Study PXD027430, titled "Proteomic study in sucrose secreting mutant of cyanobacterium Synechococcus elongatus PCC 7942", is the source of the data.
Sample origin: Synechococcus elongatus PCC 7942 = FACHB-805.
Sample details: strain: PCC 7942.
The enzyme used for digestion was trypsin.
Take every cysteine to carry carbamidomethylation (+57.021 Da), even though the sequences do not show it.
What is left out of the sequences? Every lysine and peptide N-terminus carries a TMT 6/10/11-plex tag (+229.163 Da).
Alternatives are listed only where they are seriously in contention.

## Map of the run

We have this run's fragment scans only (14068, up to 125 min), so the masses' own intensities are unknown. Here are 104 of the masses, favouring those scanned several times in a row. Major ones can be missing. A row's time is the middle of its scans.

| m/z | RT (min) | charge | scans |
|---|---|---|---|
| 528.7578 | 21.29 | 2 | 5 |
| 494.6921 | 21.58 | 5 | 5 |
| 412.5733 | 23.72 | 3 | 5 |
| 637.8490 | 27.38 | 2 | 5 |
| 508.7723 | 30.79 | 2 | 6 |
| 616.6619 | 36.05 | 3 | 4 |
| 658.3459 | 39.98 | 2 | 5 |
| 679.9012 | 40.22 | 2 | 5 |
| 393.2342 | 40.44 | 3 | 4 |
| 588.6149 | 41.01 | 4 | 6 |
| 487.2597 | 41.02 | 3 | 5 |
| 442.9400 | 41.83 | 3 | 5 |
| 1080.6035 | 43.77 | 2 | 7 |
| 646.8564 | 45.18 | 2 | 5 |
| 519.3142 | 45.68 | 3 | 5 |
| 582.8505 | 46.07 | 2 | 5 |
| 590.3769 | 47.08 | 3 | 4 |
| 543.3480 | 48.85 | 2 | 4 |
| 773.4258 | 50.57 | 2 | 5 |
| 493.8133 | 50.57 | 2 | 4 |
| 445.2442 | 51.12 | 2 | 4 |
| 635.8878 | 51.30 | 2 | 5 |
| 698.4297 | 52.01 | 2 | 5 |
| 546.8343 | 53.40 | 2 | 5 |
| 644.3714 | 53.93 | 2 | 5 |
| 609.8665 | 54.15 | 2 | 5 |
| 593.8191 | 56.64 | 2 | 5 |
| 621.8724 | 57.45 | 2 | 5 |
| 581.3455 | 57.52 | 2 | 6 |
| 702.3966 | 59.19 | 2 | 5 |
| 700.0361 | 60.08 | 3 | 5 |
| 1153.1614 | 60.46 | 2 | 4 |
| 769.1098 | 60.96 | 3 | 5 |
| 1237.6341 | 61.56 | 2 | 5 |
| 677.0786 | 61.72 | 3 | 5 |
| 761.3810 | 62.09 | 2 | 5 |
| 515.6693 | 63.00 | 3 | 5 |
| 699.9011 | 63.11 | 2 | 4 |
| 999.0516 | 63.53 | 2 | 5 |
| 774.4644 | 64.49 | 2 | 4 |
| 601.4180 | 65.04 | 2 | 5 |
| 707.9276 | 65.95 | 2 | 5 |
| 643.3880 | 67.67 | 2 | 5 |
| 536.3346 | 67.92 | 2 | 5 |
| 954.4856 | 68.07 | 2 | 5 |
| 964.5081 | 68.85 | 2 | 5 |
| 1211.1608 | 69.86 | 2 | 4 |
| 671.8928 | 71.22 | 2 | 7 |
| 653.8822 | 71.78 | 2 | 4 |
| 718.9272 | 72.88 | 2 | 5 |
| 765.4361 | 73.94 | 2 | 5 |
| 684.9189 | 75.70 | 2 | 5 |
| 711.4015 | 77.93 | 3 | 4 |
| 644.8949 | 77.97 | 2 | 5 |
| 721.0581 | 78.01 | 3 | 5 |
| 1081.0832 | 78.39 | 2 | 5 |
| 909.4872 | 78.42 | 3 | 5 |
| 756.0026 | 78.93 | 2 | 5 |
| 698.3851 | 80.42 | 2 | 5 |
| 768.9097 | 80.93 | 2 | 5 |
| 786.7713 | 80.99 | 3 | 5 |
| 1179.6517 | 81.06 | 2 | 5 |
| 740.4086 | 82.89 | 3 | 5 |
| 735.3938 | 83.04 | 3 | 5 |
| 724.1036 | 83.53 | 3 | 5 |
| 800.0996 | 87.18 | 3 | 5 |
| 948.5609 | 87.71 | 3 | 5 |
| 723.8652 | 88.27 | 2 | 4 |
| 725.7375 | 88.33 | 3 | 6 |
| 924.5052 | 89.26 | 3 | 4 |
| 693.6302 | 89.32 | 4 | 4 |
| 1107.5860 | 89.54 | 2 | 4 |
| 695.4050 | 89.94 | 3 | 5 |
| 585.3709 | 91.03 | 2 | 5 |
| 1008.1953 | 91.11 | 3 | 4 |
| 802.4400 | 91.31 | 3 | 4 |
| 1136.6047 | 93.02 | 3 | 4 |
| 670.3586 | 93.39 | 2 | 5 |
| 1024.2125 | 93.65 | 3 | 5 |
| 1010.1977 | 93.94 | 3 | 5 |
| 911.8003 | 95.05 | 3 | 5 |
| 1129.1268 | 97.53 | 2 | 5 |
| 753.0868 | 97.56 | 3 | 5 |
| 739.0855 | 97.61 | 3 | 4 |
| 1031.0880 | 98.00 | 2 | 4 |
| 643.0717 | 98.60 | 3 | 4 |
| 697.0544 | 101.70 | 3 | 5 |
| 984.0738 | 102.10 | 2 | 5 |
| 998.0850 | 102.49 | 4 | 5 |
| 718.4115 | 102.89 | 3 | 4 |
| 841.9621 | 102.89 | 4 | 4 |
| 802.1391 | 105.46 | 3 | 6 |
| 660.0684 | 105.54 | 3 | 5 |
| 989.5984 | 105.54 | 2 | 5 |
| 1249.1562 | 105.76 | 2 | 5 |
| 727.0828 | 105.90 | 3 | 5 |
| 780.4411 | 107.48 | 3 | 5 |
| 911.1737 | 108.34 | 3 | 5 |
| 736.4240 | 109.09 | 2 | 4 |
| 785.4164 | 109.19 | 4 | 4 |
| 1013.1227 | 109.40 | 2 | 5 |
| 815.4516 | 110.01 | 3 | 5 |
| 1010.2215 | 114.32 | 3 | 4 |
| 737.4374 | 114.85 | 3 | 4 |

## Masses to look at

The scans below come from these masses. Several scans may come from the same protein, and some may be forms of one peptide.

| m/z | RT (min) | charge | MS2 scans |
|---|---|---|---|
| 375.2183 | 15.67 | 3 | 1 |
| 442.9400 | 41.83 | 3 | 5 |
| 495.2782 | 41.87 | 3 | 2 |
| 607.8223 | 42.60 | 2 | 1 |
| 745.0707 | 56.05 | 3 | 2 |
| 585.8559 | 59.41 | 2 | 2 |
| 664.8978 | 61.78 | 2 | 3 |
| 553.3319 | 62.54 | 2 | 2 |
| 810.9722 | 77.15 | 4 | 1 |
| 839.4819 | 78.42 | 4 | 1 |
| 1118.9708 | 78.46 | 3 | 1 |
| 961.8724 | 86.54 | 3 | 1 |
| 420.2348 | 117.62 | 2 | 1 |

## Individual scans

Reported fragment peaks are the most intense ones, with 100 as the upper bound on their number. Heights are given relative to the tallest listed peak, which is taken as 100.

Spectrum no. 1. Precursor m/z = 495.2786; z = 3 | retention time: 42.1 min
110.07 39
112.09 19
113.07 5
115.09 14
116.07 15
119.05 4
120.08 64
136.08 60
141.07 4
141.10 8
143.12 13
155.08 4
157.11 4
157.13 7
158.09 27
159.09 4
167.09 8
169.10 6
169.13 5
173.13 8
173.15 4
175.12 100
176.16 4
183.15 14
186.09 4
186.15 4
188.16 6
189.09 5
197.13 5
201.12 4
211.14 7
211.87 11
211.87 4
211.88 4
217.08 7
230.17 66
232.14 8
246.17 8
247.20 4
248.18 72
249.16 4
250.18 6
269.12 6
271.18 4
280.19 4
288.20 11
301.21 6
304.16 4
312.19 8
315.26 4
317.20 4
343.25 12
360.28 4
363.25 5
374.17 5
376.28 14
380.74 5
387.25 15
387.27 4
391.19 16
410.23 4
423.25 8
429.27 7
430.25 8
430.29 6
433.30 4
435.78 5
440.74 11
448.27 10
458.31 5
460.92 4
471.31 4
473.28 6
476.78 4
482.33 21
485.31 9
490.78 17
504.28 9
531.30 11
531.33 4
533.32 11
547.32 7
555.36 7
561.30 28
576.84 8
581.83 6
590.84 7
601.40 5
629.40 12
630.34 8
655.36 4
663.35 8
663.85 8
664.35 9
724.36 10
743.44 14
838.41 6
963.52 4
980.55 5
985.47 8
Match: LRFNYGLSER, very high
Marked peaks: 175.12 -> y1; 304.16 -> y2; 391.19 -> y3; 504.28 -> y4; 561.30 -> y5; 724.36 -> y6; 838.41 -> y7; 985.47 -> y8; 343.25 -> b1; 250.18 -> b2^2; 380.74 -> b4^2; 980.55 -> b6; 490.78 -> b6^2; 547.32 -> b7^2; 590.84 -> b8^2; 655.36 -> b9^2; 157.11 -> y1-H2O; 158.09 -> y1-NH3; 374.17 -> y3-NH3; 482.33 -> b2-NH3; 629.40 -> b3-NH3; 743.44 -> b4-NH3; 963.52 -> b6-NH3; 581.83 -> b8-H2O^2; 315.26 -> a1; 173.13 -> int. LS-CO; 189.09 -> int. SE-CO; 201.12 -> int. LS; 217.08 -> int. SE; 112.09 -> imm R-NH3; 120.08 -> imm F; 136.08 -> imm Y; 230.17 -> whole tag

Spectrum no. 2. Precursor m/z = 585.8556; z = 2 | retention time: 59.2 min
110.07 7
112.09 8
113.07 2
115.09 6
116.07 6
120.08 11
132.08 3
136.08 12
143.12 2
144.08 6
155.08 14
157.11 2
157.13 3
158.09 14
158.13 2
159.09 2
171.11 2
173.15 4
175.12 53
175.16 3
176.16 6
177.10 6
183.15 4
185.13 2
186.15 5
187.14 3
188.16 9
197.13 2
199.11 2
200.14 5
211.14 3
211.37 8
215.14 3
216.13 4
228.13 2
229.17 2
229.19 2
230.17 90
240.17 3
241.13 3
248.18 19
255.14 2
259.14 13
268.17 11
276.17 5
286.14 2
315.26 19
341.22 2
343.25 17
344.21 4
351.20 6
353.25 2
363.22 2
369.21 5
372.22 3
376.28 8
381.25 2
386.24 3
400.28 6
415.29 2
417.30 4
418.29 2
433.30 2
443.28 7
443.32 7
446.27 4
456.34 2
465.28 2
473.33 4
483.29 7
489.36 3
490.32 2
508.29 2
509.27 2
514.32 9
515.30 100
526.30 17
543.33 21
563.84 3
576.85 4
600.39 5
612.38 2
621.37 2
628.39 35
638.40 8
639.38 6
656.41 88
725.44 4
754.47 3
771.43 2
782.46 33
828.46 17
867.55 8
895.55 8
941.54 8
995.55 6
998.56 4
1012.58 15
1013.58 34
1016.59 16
Match: LGDLPGLTR, very high
Marked peaks: 175.12 -> y1; 276.17 -> y2; 446.27 -> y4; 543.33 -> y5; 656.41 -> y6; 771.43 -> y7; 828.46 -> y8; 343.25 -> b1; 400.28 -> b2; 515.30 -> b3; 628.39 -> b4; 725.44 -> b5; 782.46 -> b6; 895.55 -> b7; 157.11 -> y1-H2O; 158.09 -> y1-NH3; 259.14 -> y2-NH3; 372.22 -> y3-NH3; 526.30 -> y5-NH3; 638.40 -> y6-H2O; 639.38 -> y6-NH3; 315.26 -> a1; 600.39 -> a4; 754.47 -> a6; 867.55 -> a7; 576.85 -> prec-H2O^2; 143.12 -> int. GL-CO; 155.08 -> int. PG; 171.11 -> int. GL; 183.15 -> int. LP-CO; 187.14 -> int. LT-CO; 197.13 -> int. LT-H2O; 211.14 -> int. LP; 215.14 -> int. LT; 268.17 -> int. LPG; 286.14 -> int. GDL; 369.21 -> int. PGLT; 381.25 -> int. LPGL; 112.09 -> imm R-NH3; 230.17 -> whole tag

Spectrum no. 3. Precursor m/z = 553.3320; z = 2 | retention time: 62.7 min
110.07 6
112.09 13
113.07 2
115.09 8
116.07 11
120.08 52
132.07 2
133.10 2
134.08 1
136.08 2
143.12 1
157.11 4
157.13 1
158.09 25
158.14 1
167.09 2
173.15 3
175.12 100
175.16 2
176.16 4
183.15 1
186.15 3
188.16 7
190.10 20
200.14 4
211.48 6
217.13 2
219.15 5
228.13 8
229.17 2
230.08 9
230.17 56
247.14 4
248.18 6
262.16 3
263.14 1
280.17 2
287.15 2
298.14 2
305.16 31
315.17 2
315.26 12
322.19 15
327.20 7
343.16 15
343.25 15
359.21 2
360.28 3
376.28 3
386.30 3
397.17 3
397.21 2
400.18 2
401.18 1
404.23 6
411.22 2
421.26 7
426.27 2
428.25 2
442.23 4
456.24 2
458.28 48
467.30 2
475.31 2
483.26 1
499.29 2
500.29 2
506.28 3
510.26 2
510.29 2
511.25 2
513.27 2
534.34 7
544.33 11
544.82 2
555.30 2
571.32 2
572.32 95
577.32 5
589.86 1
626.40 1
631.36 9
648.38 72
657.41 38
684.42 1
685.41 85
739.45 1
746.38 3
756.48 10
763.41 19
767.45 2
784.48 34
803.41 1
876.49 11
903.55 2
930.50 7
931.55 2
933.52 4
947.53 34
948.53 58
Match: LDNLVFR, very high
Marked peaks: 175.12 -> y1; 322.19 -> y2; 421.26 -> y3; 534.34 -> y4; 648.38 -> y5; 763.41 -> y6; 343.25 -> b1; 458.28 -> b2; 572.32 -> b3; 685.41 -> b4; 784.48 -> b5; 931.55 -> b6; 157.11 -> y1-H2O; 158.09 -> y1-NH3; 305.16 -> y2-NH3; 404.23 -> y3-NH3; 631.36 -> y5-NH3; 746.38 -> y6-NH3; 555.30 -> b3-NH3; 767.45 -> b5-NH3; 315.26 -> a1; 657.41 -> a4; 756.48 -> a5; 903.55 -> a6; 544.33 -> prec-H2O^2; 544.82 -> prec-NH3^2; 200.14 -> int. NL-CO; 219.15 -> int. VF-CO; 228.13 -> int. NL; 230.08 -> int. DN; 247.14 -> int. VF; 327.20 -> int. NLV; 343.16 -> int. DNL; 442.23 -> int. DNLV; 112.09 -> imm R-NH3; 120.08 -> imm F; 230.17 -> whole tag

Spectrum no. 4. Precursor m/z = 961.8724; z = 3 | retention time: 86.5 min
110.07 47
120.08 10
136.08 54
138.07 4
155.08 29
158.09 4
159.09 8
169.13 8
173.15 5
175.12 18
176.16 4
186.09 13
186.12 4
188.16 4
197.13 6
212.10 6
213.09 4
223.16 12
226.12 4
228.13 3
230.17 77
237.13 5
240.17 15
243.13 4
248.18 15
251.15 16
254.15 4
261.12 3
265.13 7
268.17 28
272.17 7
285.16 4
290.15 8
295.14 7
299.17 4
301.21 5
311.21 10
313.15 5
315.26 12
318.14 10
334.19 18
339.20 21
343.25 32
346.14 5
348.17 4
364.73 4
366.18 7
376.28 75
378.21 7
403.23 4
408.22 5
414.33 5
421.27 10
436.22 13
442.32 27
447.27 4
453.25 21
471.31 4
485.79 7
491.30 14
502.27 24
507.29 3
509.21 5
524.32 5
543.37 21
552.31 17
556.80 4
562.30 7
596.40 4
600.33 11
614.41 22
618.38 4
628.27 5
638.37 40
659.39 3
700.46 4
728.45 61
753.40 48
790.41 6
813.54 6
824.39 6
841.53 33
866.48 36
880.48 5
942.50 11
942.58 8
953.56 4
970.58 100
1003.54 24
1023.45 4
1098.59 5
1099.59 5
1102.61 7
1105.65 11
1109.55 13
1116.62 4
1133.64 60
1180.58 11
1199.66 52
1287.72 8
Match: LVTANLEYPGLANVPVHLDFDK, very high
Marked peaks: 376.28 -> y1; 491.30 -> y2; 638.37 -> y3; 753.40 -> y4; 866.48 -> y5; 1003.54 -> y6; 502.27 -> y6^2; 1102.61 -> y7; 1199.66 -> y8; 600.33 -> y8^2; 343.25 -> b1; 442.32 -> b2; 543.37 -> b3; 614.41 -> b4; 728.45 -> b5; 841.53 -> b6; 970.58 -> b7; 1133.64 -> b8; 1287.72 -> b10; 596.40 -> b4-H2O; 953.56 -> b7-NH3; 1116.62 -> b8-NH3; 315.26 -> a1; 414.33 -> a2; 700.46 -> a5; 813.54 -> a6; 942.58 -> a7; 1105.65 -> a8; 155.08 -> int. PG; 158.09 -> int. AN-CO; 169.13 -> int. VP-CO; 186.09 -> int. AN; 197.13 -> int. VP; 223.16 -> int. HL-CO; 228.13 -> int. NL; 237.13 -> int. VH; 243.13 -> int. LE; 251.15 -> int. HL; 261.12 -> int. YP; 268.17 -> int. PGL; 285.16 -> int. ANV; 299.17 -> int. ANL; 318.14 -> int. YPG; 334.19 -> int. PVH; 339.20 -> int. PGLA; 366.18 -> int. HLD; 447.27 -> int. PVHL; 453.25 -> int. PGLAN; 552.31 -> int. PGLANV; 562.30 -> int. PVHLD; 110.07 -> imm H; 120.08 -> imm F; 136.08 -> imm Y; 230.17 -> whole tag

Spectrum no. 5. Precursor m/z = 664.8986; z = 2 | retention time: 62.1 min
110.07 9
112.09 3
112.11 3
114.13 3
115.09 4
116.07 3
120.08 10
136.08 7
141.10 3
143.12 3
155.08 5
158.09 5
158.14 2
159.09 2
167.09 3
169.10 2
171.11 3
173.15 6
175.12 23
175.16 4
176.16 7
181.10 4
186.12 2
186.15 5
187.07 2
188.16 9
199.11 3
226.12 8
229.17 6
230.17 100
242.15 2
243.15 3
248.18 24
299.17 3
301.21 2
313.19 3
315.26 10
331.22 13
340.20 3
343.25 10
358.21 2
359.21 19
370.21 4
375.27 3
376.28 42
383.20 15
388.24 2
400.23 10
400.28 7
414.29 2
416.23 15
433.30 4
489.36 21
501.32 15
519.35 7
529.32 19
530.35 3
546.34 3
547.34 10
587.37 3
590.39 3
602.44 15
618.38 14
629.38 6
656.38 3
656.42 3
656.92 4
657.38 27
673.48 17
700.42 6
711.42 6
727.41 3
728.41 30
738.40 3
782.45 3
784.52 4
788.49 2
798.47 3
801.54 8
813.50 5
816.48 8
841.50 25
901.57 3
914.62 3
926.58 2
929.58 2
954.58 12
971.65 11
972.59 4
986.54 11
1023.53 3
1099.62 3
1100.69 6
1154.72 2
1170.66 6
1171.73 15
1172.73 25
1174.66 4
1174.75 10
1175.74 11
Match: LGFAPTIPGAR, very high
Marked peaks: 175.12 -> y1; 400.23 -> y4; 711.42 -> y7; 782.45 -> y8; 986.54 -> y10; 343.25 -> b1; 400.28 -> b2; 547.34 -> b3; 618.38 -> b4; 816.48 -> b6; 158.09 -> y1-NH3; 383.20 -> y4-NH3; 299.17 -> y6-NH3^2; 798.47 -> b6-H2O; 315.26 -> a1; 519.35 -> a3; 590.39 -> a4; 788.49 -> a6; 112.09 -> imm R-NH3; 120.08 -> imm F; 230.17 -> whole tag
Probable co-eluting peptide: EGLQALLK, 2+, precursor 665.43. Ions: 376.28 -> y1; 416.23 -> b2; 489.36 -> y2; 529.32 -> b3; 602.44 -> y3; 657.38 -> b4; 673.48 -> y4; 728.41 -> b5; 801.54 -> y5; 841.50 -> b6; 914.62 -> y6; 954.58 -> b7; 971.65 -> y7

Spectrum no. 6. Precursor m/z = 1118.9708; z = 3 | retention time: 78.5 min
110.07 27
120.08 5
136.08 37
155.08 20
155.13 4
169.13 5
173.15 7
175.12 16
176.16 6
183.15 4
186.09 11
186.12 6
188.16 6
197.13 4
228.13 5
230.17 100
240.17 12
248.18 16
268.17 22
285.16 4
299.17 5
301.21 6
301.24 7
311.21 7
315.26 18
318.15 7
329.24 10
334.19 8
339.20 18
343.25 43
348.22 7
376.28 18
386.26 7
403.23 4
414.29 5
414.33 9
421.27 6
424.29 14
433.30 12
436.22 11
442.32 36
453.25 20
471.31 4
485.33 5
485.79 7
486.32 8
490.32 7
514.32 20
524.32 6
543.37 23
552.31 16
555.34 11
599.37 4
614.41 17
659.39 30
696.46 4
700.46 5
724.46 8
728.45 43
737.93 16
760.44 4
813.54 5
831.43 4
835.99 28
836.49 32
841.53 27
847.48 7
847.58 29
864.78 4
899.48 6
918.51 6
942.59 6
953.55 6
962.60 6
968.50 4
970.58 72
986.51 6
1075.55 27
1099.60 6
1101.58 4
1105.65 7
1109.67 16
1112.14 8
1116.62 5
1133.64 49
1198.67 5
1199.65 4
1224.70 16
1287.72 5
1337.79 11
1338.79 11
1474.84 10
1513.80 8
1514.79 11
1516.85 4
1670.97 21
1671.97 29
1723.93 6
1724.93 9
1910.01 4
Relative to scan 4, this peptide measures about 471.30 Da heavier. The peaks in common include that scan's b3, b4, b5, b6, b7, b8, b10 and y1. Shifted by that mass: scan 4's y2 to 962.60 (y4 here), y3 to 1109.67 (y5 here), y4 to 1224.70 (y6 here), y5 to 1337.79 (y7 here), y6 to 1474.84 (y8 here).
Match: LVTANLEYPGLANVPVHLDFDKNK, very high
Marked peaks: 376.28 -> y1; 490.32 -> y2; 847.58 -> y3; 424.29 -> y3^2; 962.60 -> y4; 1109.67 -> y5; 555.34 -> y5^2; 1224.70 -> y6; 1337.79 -> y7; 1474.84 -> y8; 737.93 -> y8^2; 1670.97 -> y10; 835.99 -> y10^2; 343.25 -> b1; 442.32 -> b2; 543.37 -> b3; 614.41 -> b4; 728.45 -> b5; 841.53 -> b6; 970.58 -> b7; 1133.64 -> b8; 1287.72 -> b10; 953.55 -> b7-NH3; 1116.62 -> b8-NH3; 315.26 -> a1; 414.33 -> a2; 700.46 -> a5; 813.54 -> a6; 942.59 -> a7; 1105.65 -> a8; 155.08 -> int. PG; 169.13 -> int. VP-CO; 186.09 -> int. AN; 197.13 -> int. VP; 228.13 -> int. NL; 268.17 -> int. PGL; 285.16 -> int. ANV; 299.17 -> int. ANL; 318.15 -> int. YPG; 334.19 -> int. PVH; 339.20 -> int. PGLA; 453.25 -> int. PGLAN; 552.31 -> int. PGLANV; 110.07 -> imm H; 120.08 -> imm F; 136.08 -> imm Y; 230.17 -> whole tag; 836.49 -> y10^2 13C; 1338.79 -> y7 13C; 1671.97 -> y10 13C
Probable co-eluting peptide: VGQPLPLTELESQGAELAR, 2+, precursor 1119.12. Ions: 175.12 -> y1; 386.26 -> b2; 514.32 -> b3; 724.46 -> b5; 831.43 -> y8; 1723.93 -> y16

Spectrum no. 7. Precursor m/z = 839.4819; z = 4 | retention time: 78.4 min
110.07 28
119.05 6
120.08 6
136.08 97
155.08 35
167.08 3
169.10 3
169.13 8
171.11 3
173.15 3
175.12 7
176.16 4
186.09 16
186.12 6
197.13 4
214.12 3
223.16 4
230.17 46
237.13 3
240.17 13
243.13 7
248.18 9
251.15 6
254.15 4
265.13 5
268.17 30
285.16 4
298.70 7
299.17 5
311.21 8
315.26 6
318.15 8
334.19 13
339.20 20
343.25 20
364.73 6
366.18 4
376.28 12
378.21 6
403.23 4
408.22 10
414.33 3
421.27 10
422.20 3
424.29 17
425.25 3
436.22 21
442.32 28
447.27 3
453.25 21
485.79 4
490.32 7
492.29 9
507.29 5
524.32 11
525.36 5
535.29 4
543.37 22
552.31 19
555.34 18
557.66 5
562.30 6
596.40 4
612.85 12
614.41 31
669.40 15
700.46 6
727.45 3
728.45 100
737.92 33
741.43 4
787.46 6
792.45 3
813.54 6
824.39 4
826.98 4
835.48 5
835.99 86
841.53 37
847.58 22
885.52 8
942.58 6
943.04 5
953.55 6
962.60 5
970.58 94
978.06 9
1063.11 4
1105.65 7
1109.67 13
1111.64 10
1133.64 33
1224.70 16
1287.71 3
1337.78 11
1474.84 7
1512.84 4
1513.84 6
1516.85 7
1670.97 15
The same neutral mass as scan 6, in a different charge state and at about the same time. Shared peaks include scan 6's y5, y5^2, y6, y7, y8, y8^2, y10 and y10^2.
Match: LVTANLEYPGLANVPVHLDFDKNK, very high
Marked peaks: 376.28 -> y1; 490.32 -> y2; 847.58 -> y3; 424.29 -> y3^2; 962.60 -> y4; 1109.67 -> y5; 555.34 -> y5^2; 1224.70 -> y6; 612.85 -> y6^2; 1337.78 -> y7; 669.40 -> y7^2; 1474.84 -> y8; 737.92 -> y8^2; 492.29 -> y8^3; 787.46 -> y9^2; 1670.97 -> y10; 835.99 -> y10^2; 557.66 -> y10^3; 885.52 -> y11^2; 978.06 -> y13^2; 1063.11 -> y15^2; 1111.64 -> y16^2; 741.43 -> y16^3; 343.25 -> b1; 442.32 -> b2; 543.37 -> b3; 614.41 -> b4; 728.45 -> b5; 841.53 -> b6; 970.58 -> b7; 1133.64 -> b8; 1287.71 -> b10; 826.98 -> y10-H2O^2; 525.36 -> b3-H2O; 596.40 -> b4-H2O; 953.55 -> b7-NH3; 315.26 -> a1; 414.33 -> a2; 700.46 -> a5; 813.54 -> a6; 942.58 -> a7; 1105.65 -> a8; 155.08 -> int. PG; 169.13 -> int. VP-CO; 171.11 -> int. GL; 186.09 -> int. AN; 186.12 -> int. NV-CO; 197.13 -> int. VP; 214.12 -> int. NV; 223.16 -> int. HL-CO; 237.13 -> int. VH; 243.13 -> int. LE; 251.15 -> int. HL; 268.17 -> int. PGL; 285.16 -> int. ANV; 299.17 -> int. ANL; 318.15 -> int. YPG; 334.19 -> int. PVH; 339.20 -> int. PGLA; 366.18 -> int. HLD; 447.27 -> int. PVHL; 453.25 -> int. PGLAN; 552.31 -> int. PGLANV; 562.30 -> int. PVHLD; 110.07 -> imm H; 120.08 -> imm F; 136.08 -> imm Y; 230.17 -> whole tag

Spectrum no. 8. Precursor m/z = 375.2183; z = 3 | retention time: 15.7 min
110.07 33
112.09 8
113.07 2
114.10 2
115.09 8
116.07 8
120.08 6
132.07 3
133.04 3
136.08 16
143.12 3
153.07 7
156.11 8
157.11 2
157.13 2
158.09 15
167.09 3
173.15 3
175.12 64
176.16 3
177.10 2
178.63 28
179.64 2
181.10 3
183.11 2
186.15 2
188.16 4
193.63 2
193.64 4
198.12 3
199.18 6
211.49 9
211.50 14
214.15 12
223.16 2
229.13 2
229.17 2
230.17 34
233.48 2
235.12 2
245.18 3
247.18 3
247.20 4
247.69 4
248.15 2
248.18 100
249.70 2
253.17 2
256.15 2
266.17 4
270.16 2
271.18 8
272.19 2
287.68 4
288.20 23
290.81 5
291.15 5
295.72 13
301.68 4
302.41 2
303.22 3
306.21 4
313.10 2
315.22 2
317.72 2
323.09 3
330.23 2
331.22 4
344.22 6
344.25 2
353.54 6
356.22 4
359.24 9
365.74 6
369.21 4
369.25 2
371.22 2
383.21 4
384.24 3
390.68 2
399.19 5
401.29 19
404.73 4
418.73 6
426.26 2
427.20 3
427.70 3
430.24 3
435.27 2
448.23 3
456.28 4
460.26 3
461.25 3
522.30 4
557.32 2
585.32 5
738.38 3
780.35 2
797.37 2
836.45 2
Match: RSEYAIR, very high
Marked peaks: 175.12 -> y1; 288.20 -> y2; 359.24 -> y3; 522.30 -> y4; 738.38 -> y6; 193.64 -> b1^2; 301.68 -> b3^2; 383.21 -> b4^2; 836.45 -> b5; 418.73 -> b5^2; 157.11 -> y1-H2O; 158.09 -> y1-NH3; 271.18 -> y2-NH3; 456.28 -> b2-NH3; 585.32 -> b3-NH3; 369.21 -> prec-H2O^3; 112.09 -> imm R-NH3; 136.08 -> imm Y; 230.17 -> whole tag

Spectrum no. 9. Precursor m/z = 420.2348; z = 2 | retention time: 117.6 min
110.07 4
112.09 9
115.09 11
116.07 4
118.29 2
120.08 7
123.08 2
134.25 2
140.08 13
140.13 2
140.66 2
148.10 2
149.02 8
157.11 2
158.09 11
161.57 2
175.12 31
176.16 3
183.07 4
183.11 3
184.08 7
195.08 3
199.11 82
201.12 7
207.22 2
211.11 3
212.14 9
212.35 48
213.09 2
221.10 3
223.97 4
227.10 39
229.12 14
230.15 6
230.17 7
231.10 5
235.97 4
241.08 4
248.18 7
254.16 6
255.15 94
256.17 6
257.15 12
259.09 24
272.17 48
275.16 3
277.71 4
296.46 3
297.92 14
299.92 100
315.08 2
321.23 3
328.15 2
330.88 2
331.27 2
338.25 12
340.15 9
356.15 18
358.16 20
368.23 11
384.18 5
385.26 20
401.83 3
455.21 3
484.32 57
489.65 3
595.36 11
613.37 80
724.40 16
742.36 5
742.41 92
Match: unidentified

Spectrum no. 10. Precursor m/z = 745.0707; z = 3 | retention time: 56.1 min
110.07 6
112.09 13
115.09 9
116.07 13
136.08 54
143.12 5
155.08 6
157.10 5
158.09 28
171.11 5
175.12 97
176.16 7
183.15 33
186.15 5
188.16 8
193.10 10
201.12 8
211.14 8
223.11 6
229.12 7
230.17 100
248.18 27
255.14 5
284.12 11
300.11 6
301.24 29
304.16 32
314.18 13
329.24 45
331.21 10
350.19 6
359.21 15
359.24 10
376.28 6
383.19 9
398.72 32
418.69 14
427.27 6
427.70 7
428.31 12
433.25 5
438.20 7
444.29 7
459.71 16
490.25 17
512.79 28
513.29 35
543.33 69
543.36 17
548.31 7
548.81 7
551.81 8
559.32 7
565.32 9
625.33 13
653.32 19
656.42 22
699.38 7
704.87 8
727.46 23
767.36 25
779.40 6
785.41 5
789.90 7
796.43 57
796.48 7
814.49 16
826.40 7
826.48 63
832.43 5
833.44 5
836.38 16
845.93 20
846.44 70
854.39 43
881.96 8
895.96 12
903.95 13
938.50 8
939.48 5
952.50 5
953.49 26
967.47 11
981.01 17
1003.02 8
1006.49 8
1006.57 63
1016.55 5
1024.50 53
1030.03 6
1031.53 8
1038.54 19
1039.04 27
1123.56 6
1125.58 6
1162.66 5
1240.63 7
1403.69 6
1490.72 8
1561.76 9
Match: VVDIASYNCRPGEVIGVR, very high
Marked peaks: 175.12 -> y1; 331.21 -> y3; 444.29 -> y4; 543.36 -> y5; 826.48 -> y8; 329.24 -> b1; 428.31 -> b2; 543.33 -> b3; 656.42 -> b4; 727.46 -> b5; 814.49 -> b6; 158.09 -> y1-NH3; 314.18 -> y3-NH3; 427.27 -> y4-NH3; 1125.58 -> y10-NH3; 796.48 -> b6-H2O; 301.24 -> a1; 284.12 -> int. PGE; 383.19 -> int. PGEV; 112.09 -> imm R-NH3; 136.08 -> imm Y; 230.17 -> whole tag

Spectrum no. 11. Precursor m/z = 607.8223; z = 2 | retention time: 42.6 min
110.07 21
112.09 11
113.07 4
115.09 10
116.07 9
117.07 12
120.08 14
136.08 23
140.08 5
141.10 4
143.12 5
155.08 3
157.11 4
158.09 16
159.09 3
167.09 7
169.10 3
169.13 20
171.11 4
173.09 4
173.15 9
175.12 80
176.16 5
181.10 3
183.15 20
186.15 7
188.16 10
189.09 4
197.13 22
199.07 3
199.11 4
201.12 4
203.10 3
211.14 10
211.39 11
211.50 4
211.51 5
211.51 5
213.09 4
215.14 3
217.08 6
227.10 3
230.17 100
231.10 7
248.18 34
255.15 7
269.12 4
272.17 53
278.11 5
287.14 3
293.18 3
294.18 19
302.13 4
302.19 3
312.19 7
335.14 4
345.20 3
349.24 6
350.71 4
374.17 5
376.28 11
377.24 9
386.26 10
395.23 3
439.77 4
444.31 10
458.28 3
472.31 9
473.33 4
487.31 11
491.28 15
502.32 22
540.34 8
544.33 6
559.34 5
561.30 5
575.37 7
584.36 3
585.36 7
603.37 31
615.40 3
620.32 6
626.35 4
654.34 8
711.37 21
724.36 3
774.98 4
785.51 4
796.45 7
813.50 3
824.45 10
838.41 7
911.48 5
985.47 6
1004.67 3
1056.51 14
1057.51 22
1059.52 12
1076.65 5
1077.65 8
Compared with scan 1, this peptide measures about 269.18 Da lighter. The peaks in common include scan 1's y1, y5, y6 and y7. Shifted by that mass: that scan's b6 to 711.37 (b4 here).
Match: FNYGLSER, very high
Marked peaks: 175.12 -> y1; 561.30 -> y5; 724.36 -> y6; 838.41 -> y7; 377.24 -> b1; 491.28 -> b2; 654.34 -> b3; 711.37 -> b4; 824.45 -> b5; 911.48 -> b6; 157.11 -> y1-H2O; 158.09 -> y1-NH3; 287.14 -> y2-NH3; 374.17 -> y3-NH3; 349.24 -> a1; 626.35 -> a3; 796.45 -> a5; 335.14 -> int. NYG; 112.09 -> imm R-NH3; 120.08 -> imm F; 136.08 -> imm Y; 230.17 -> whole tag

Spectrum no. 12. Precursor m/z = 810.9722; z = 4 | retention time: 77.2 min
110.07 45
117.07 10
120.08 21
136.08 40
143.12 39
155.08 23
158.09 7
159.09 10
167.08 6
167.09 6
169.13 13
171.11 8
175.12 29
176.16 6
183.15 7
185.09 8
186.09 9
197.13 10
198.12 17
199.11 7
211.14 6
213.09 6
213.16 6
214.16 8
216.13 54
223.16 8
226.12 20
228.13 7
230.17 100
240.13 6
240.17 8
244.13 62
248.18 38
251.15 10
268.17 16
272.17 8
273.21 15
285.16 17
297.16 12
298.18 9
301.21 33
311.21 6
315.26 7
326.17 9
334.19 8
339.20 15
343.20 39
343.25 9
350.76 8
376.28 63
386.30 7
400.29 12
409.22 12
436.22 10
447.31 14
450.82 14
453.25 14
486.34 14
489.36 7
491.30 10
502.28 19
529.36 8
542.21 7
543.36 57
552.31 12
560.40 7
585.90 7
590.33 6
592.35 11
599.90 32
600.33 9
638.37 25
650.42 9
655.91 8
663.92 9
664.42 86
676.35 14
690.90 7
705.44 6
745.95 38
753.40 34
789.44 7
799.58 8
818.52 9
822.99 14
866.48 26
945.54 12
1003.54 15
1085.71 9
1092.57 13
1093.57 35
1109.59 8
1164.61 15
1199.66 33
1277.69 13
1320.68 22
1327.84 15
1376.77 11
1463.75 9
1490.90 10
Relative to scan 4, the neutral mass is about 357.26 Da heavier. Recurring here: scan 4's y2, y3, y4, y5, y6, y6^2, y8 and y8^2. Shifted by that mass: that scan's b2 to 799.58 (b3 here), b5 to 1085.71 (b6 here), b7 to 1327.84 (b8 here), b8 to 1490.90 (b9 here).
Match: KLVTANLEYPGLANVPVHLDFDK, very high
Marked peaks: 376.28 -> y1; 491.30 -> y2; 638.37 -> y3; 753.40 -> y4; 866.48 -> y5; 1003.54 -> y6; 502.28 -> y6^2; 1199.66 -> y8; 600.33 -> y8^2; 350.76 -> b2^2; 799.58 -> b3; 400.29 -> b3^2; 450.82 -> b4^2; 486.34 -> b5^2; 1085.71 -> b6; 543.36 -> b6^2; 599.90 -> b7^2; 1327.84 -> b8; 664.42 -> b8^2; 1490.90 -> b9; 745.95 -> b9^2; 822.99 -> b11^2; 655.91 -> b8-NH3^2; 268.17 -> int. PGL; 285.16 -> int. ANV; 334.19 -> int. PVH; 339.20 -> int. PGLA; 453.25 -> int. PGLAN; 552.31 -> int. PGLANV; 110.07 -> imm H; 120.08 -> imm F; 136.08 -> imm Y; 230.17 -> whole tag
Probable co-eluting peptide: APYDLLETISNR, 2+, precursor 810.94. Ions: 175.12 -> y1; 590.33 -> y5; 676.35 -> b4; 789.44 -> b5; 945.54 -> y8; 1320.68 -> y11

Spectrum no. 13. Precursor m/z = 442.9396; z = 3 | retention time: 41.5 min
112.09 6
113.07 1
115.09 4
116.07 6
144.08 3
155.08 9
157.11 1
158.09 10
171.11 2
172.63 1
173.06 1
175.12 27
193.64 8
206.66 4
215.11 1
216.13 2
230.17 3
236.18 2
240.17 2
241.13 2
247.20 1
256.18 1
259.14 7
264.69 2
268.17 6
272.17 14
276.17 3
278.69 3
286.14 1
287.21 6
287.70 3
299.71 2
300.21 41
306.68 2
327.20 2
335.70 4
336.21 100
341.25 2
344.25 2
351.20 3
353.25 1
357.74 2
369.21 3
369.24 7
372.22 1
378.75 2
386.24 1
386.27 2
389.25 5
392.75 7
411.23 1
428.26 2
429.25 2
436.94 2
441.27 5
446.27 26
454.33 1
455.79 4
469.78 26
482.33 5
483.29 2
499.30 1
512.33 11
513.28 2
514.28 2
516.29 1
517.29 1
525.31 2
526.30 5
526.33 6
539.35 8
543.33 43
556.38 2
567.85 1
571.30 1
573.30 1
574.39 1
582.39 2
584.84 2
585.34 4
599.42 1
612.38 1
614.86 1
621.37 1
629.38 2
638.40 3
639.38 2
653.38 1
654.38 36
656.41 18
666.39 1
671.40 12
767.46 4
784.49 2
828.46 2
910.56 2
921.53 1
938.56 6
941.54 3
Compared with scan 2, this peptide measures about 156.10 Da heavier. The peaks in common include that scan's y1, y2, y4, y5, y6 and y8. Shifted by that mass: that scan's b2 to 556.38 (b3 here), b3 to 671.40 (b4 here), b4 to 784.49 (b5 here), b6 to 938.56 (b7 here).
Match: RLGDLPGLTR, very high
Marked peaks: 175.12 -> y1; 276.17 -> y2; 389.25 -> y3; 446.27 -> y4; 543.33 -> y5; 272.17 -> y5^2; 656.41 -> y6; 828.46 -> y8; 941.54 -> y9; 386.27 -> b1; 193.64 -> b1^2; 556.38 -> b3; 278.69 -> b3^2; 671.40 -> b4; 336.21 -> b4^2; 784.49 -> b5; 392.75 -> b5^2; 441.27 -> b6^2; 938.56 -> b7; 469.78 -> b7^2; 526.33 -> b8^2; 157.11 -> y1-H2O; 158.09 -> y1-NH3; 259.14 -> y2-NH3; 372.22 -> y3-NH3; 428.26 -> y4-H2O; 429.25 -> y4-NH3; 525.31 -> y5-H2O; 526.30 -> y5-NH3; 638.40 -> y6-H2O; 639.38 -> y6-NH3; 482.33 -> b2-NH3; 539.35 -> b3-NH3; 654.38 -> b4-NH3; 327.20 -> b4-H2O^2; 767.46 -> b5-NH3; 921.53 -> b7-NH3; 567.85 -> b9-H2O^2; 910.56 -> a7; 436.94 -> prec-H2O^3; 155.08 -> int. PG; 171.11 -> int. LG; 173.06 -> int. GD; 268.17 -> int. LPG; 286.14 -> int. LGD; 369.21 -> int. PGLT; 112.09 -> imm R-NH3; 230.17 -> whole tag

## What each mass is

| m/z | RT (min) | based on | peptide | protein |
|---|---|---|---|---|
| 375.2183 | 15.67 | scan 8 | RSEYAIR | rpsD |
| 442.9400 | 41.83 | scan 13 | RLGDLPGLTR | rpsD |
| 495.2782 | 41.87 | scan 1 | LRFNYGLSER | rpsD |
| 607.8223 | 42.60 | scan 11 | FNYGLSER | rpsD |
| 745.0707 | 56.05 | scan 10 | VVDIASYNCRPGEVIGVR | rpsD |
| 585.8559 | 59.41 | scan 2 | LGDLPGLTR | rpsD |
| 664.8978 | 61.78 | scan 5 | LGFAPTIPGAR | rpsD |
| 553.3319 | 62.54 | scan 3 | LDNLVFR | rpsD |
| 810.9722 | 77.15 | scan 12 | KLVTANLEYPGLANVPVHLDFDK | rpsD |
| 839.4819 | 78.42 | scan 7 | LVTANLEYPGLANVPVHLDFDKNK | rpsD |
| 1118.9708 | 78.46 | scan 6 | LVTANLEYPGLANVPVHLDFDKNK | rpsD |
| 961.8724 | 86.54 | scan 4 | LVTANLEYPGLANVPVHLDFDK | rpsD |
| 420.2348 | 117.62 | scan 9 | not assigned | - |

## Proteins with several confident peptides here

- Scans 1, 2, 3, 4, 5, 6, 7, 8, 10, 11, 12 and 13: 11 peptides of Small ribosomal subunit protein uS4 (rpsD, Q31N52). These scans cover residues 14-23, 42-48, 55-64, 92-109, 123-140 and 147-171 of its 202 residues.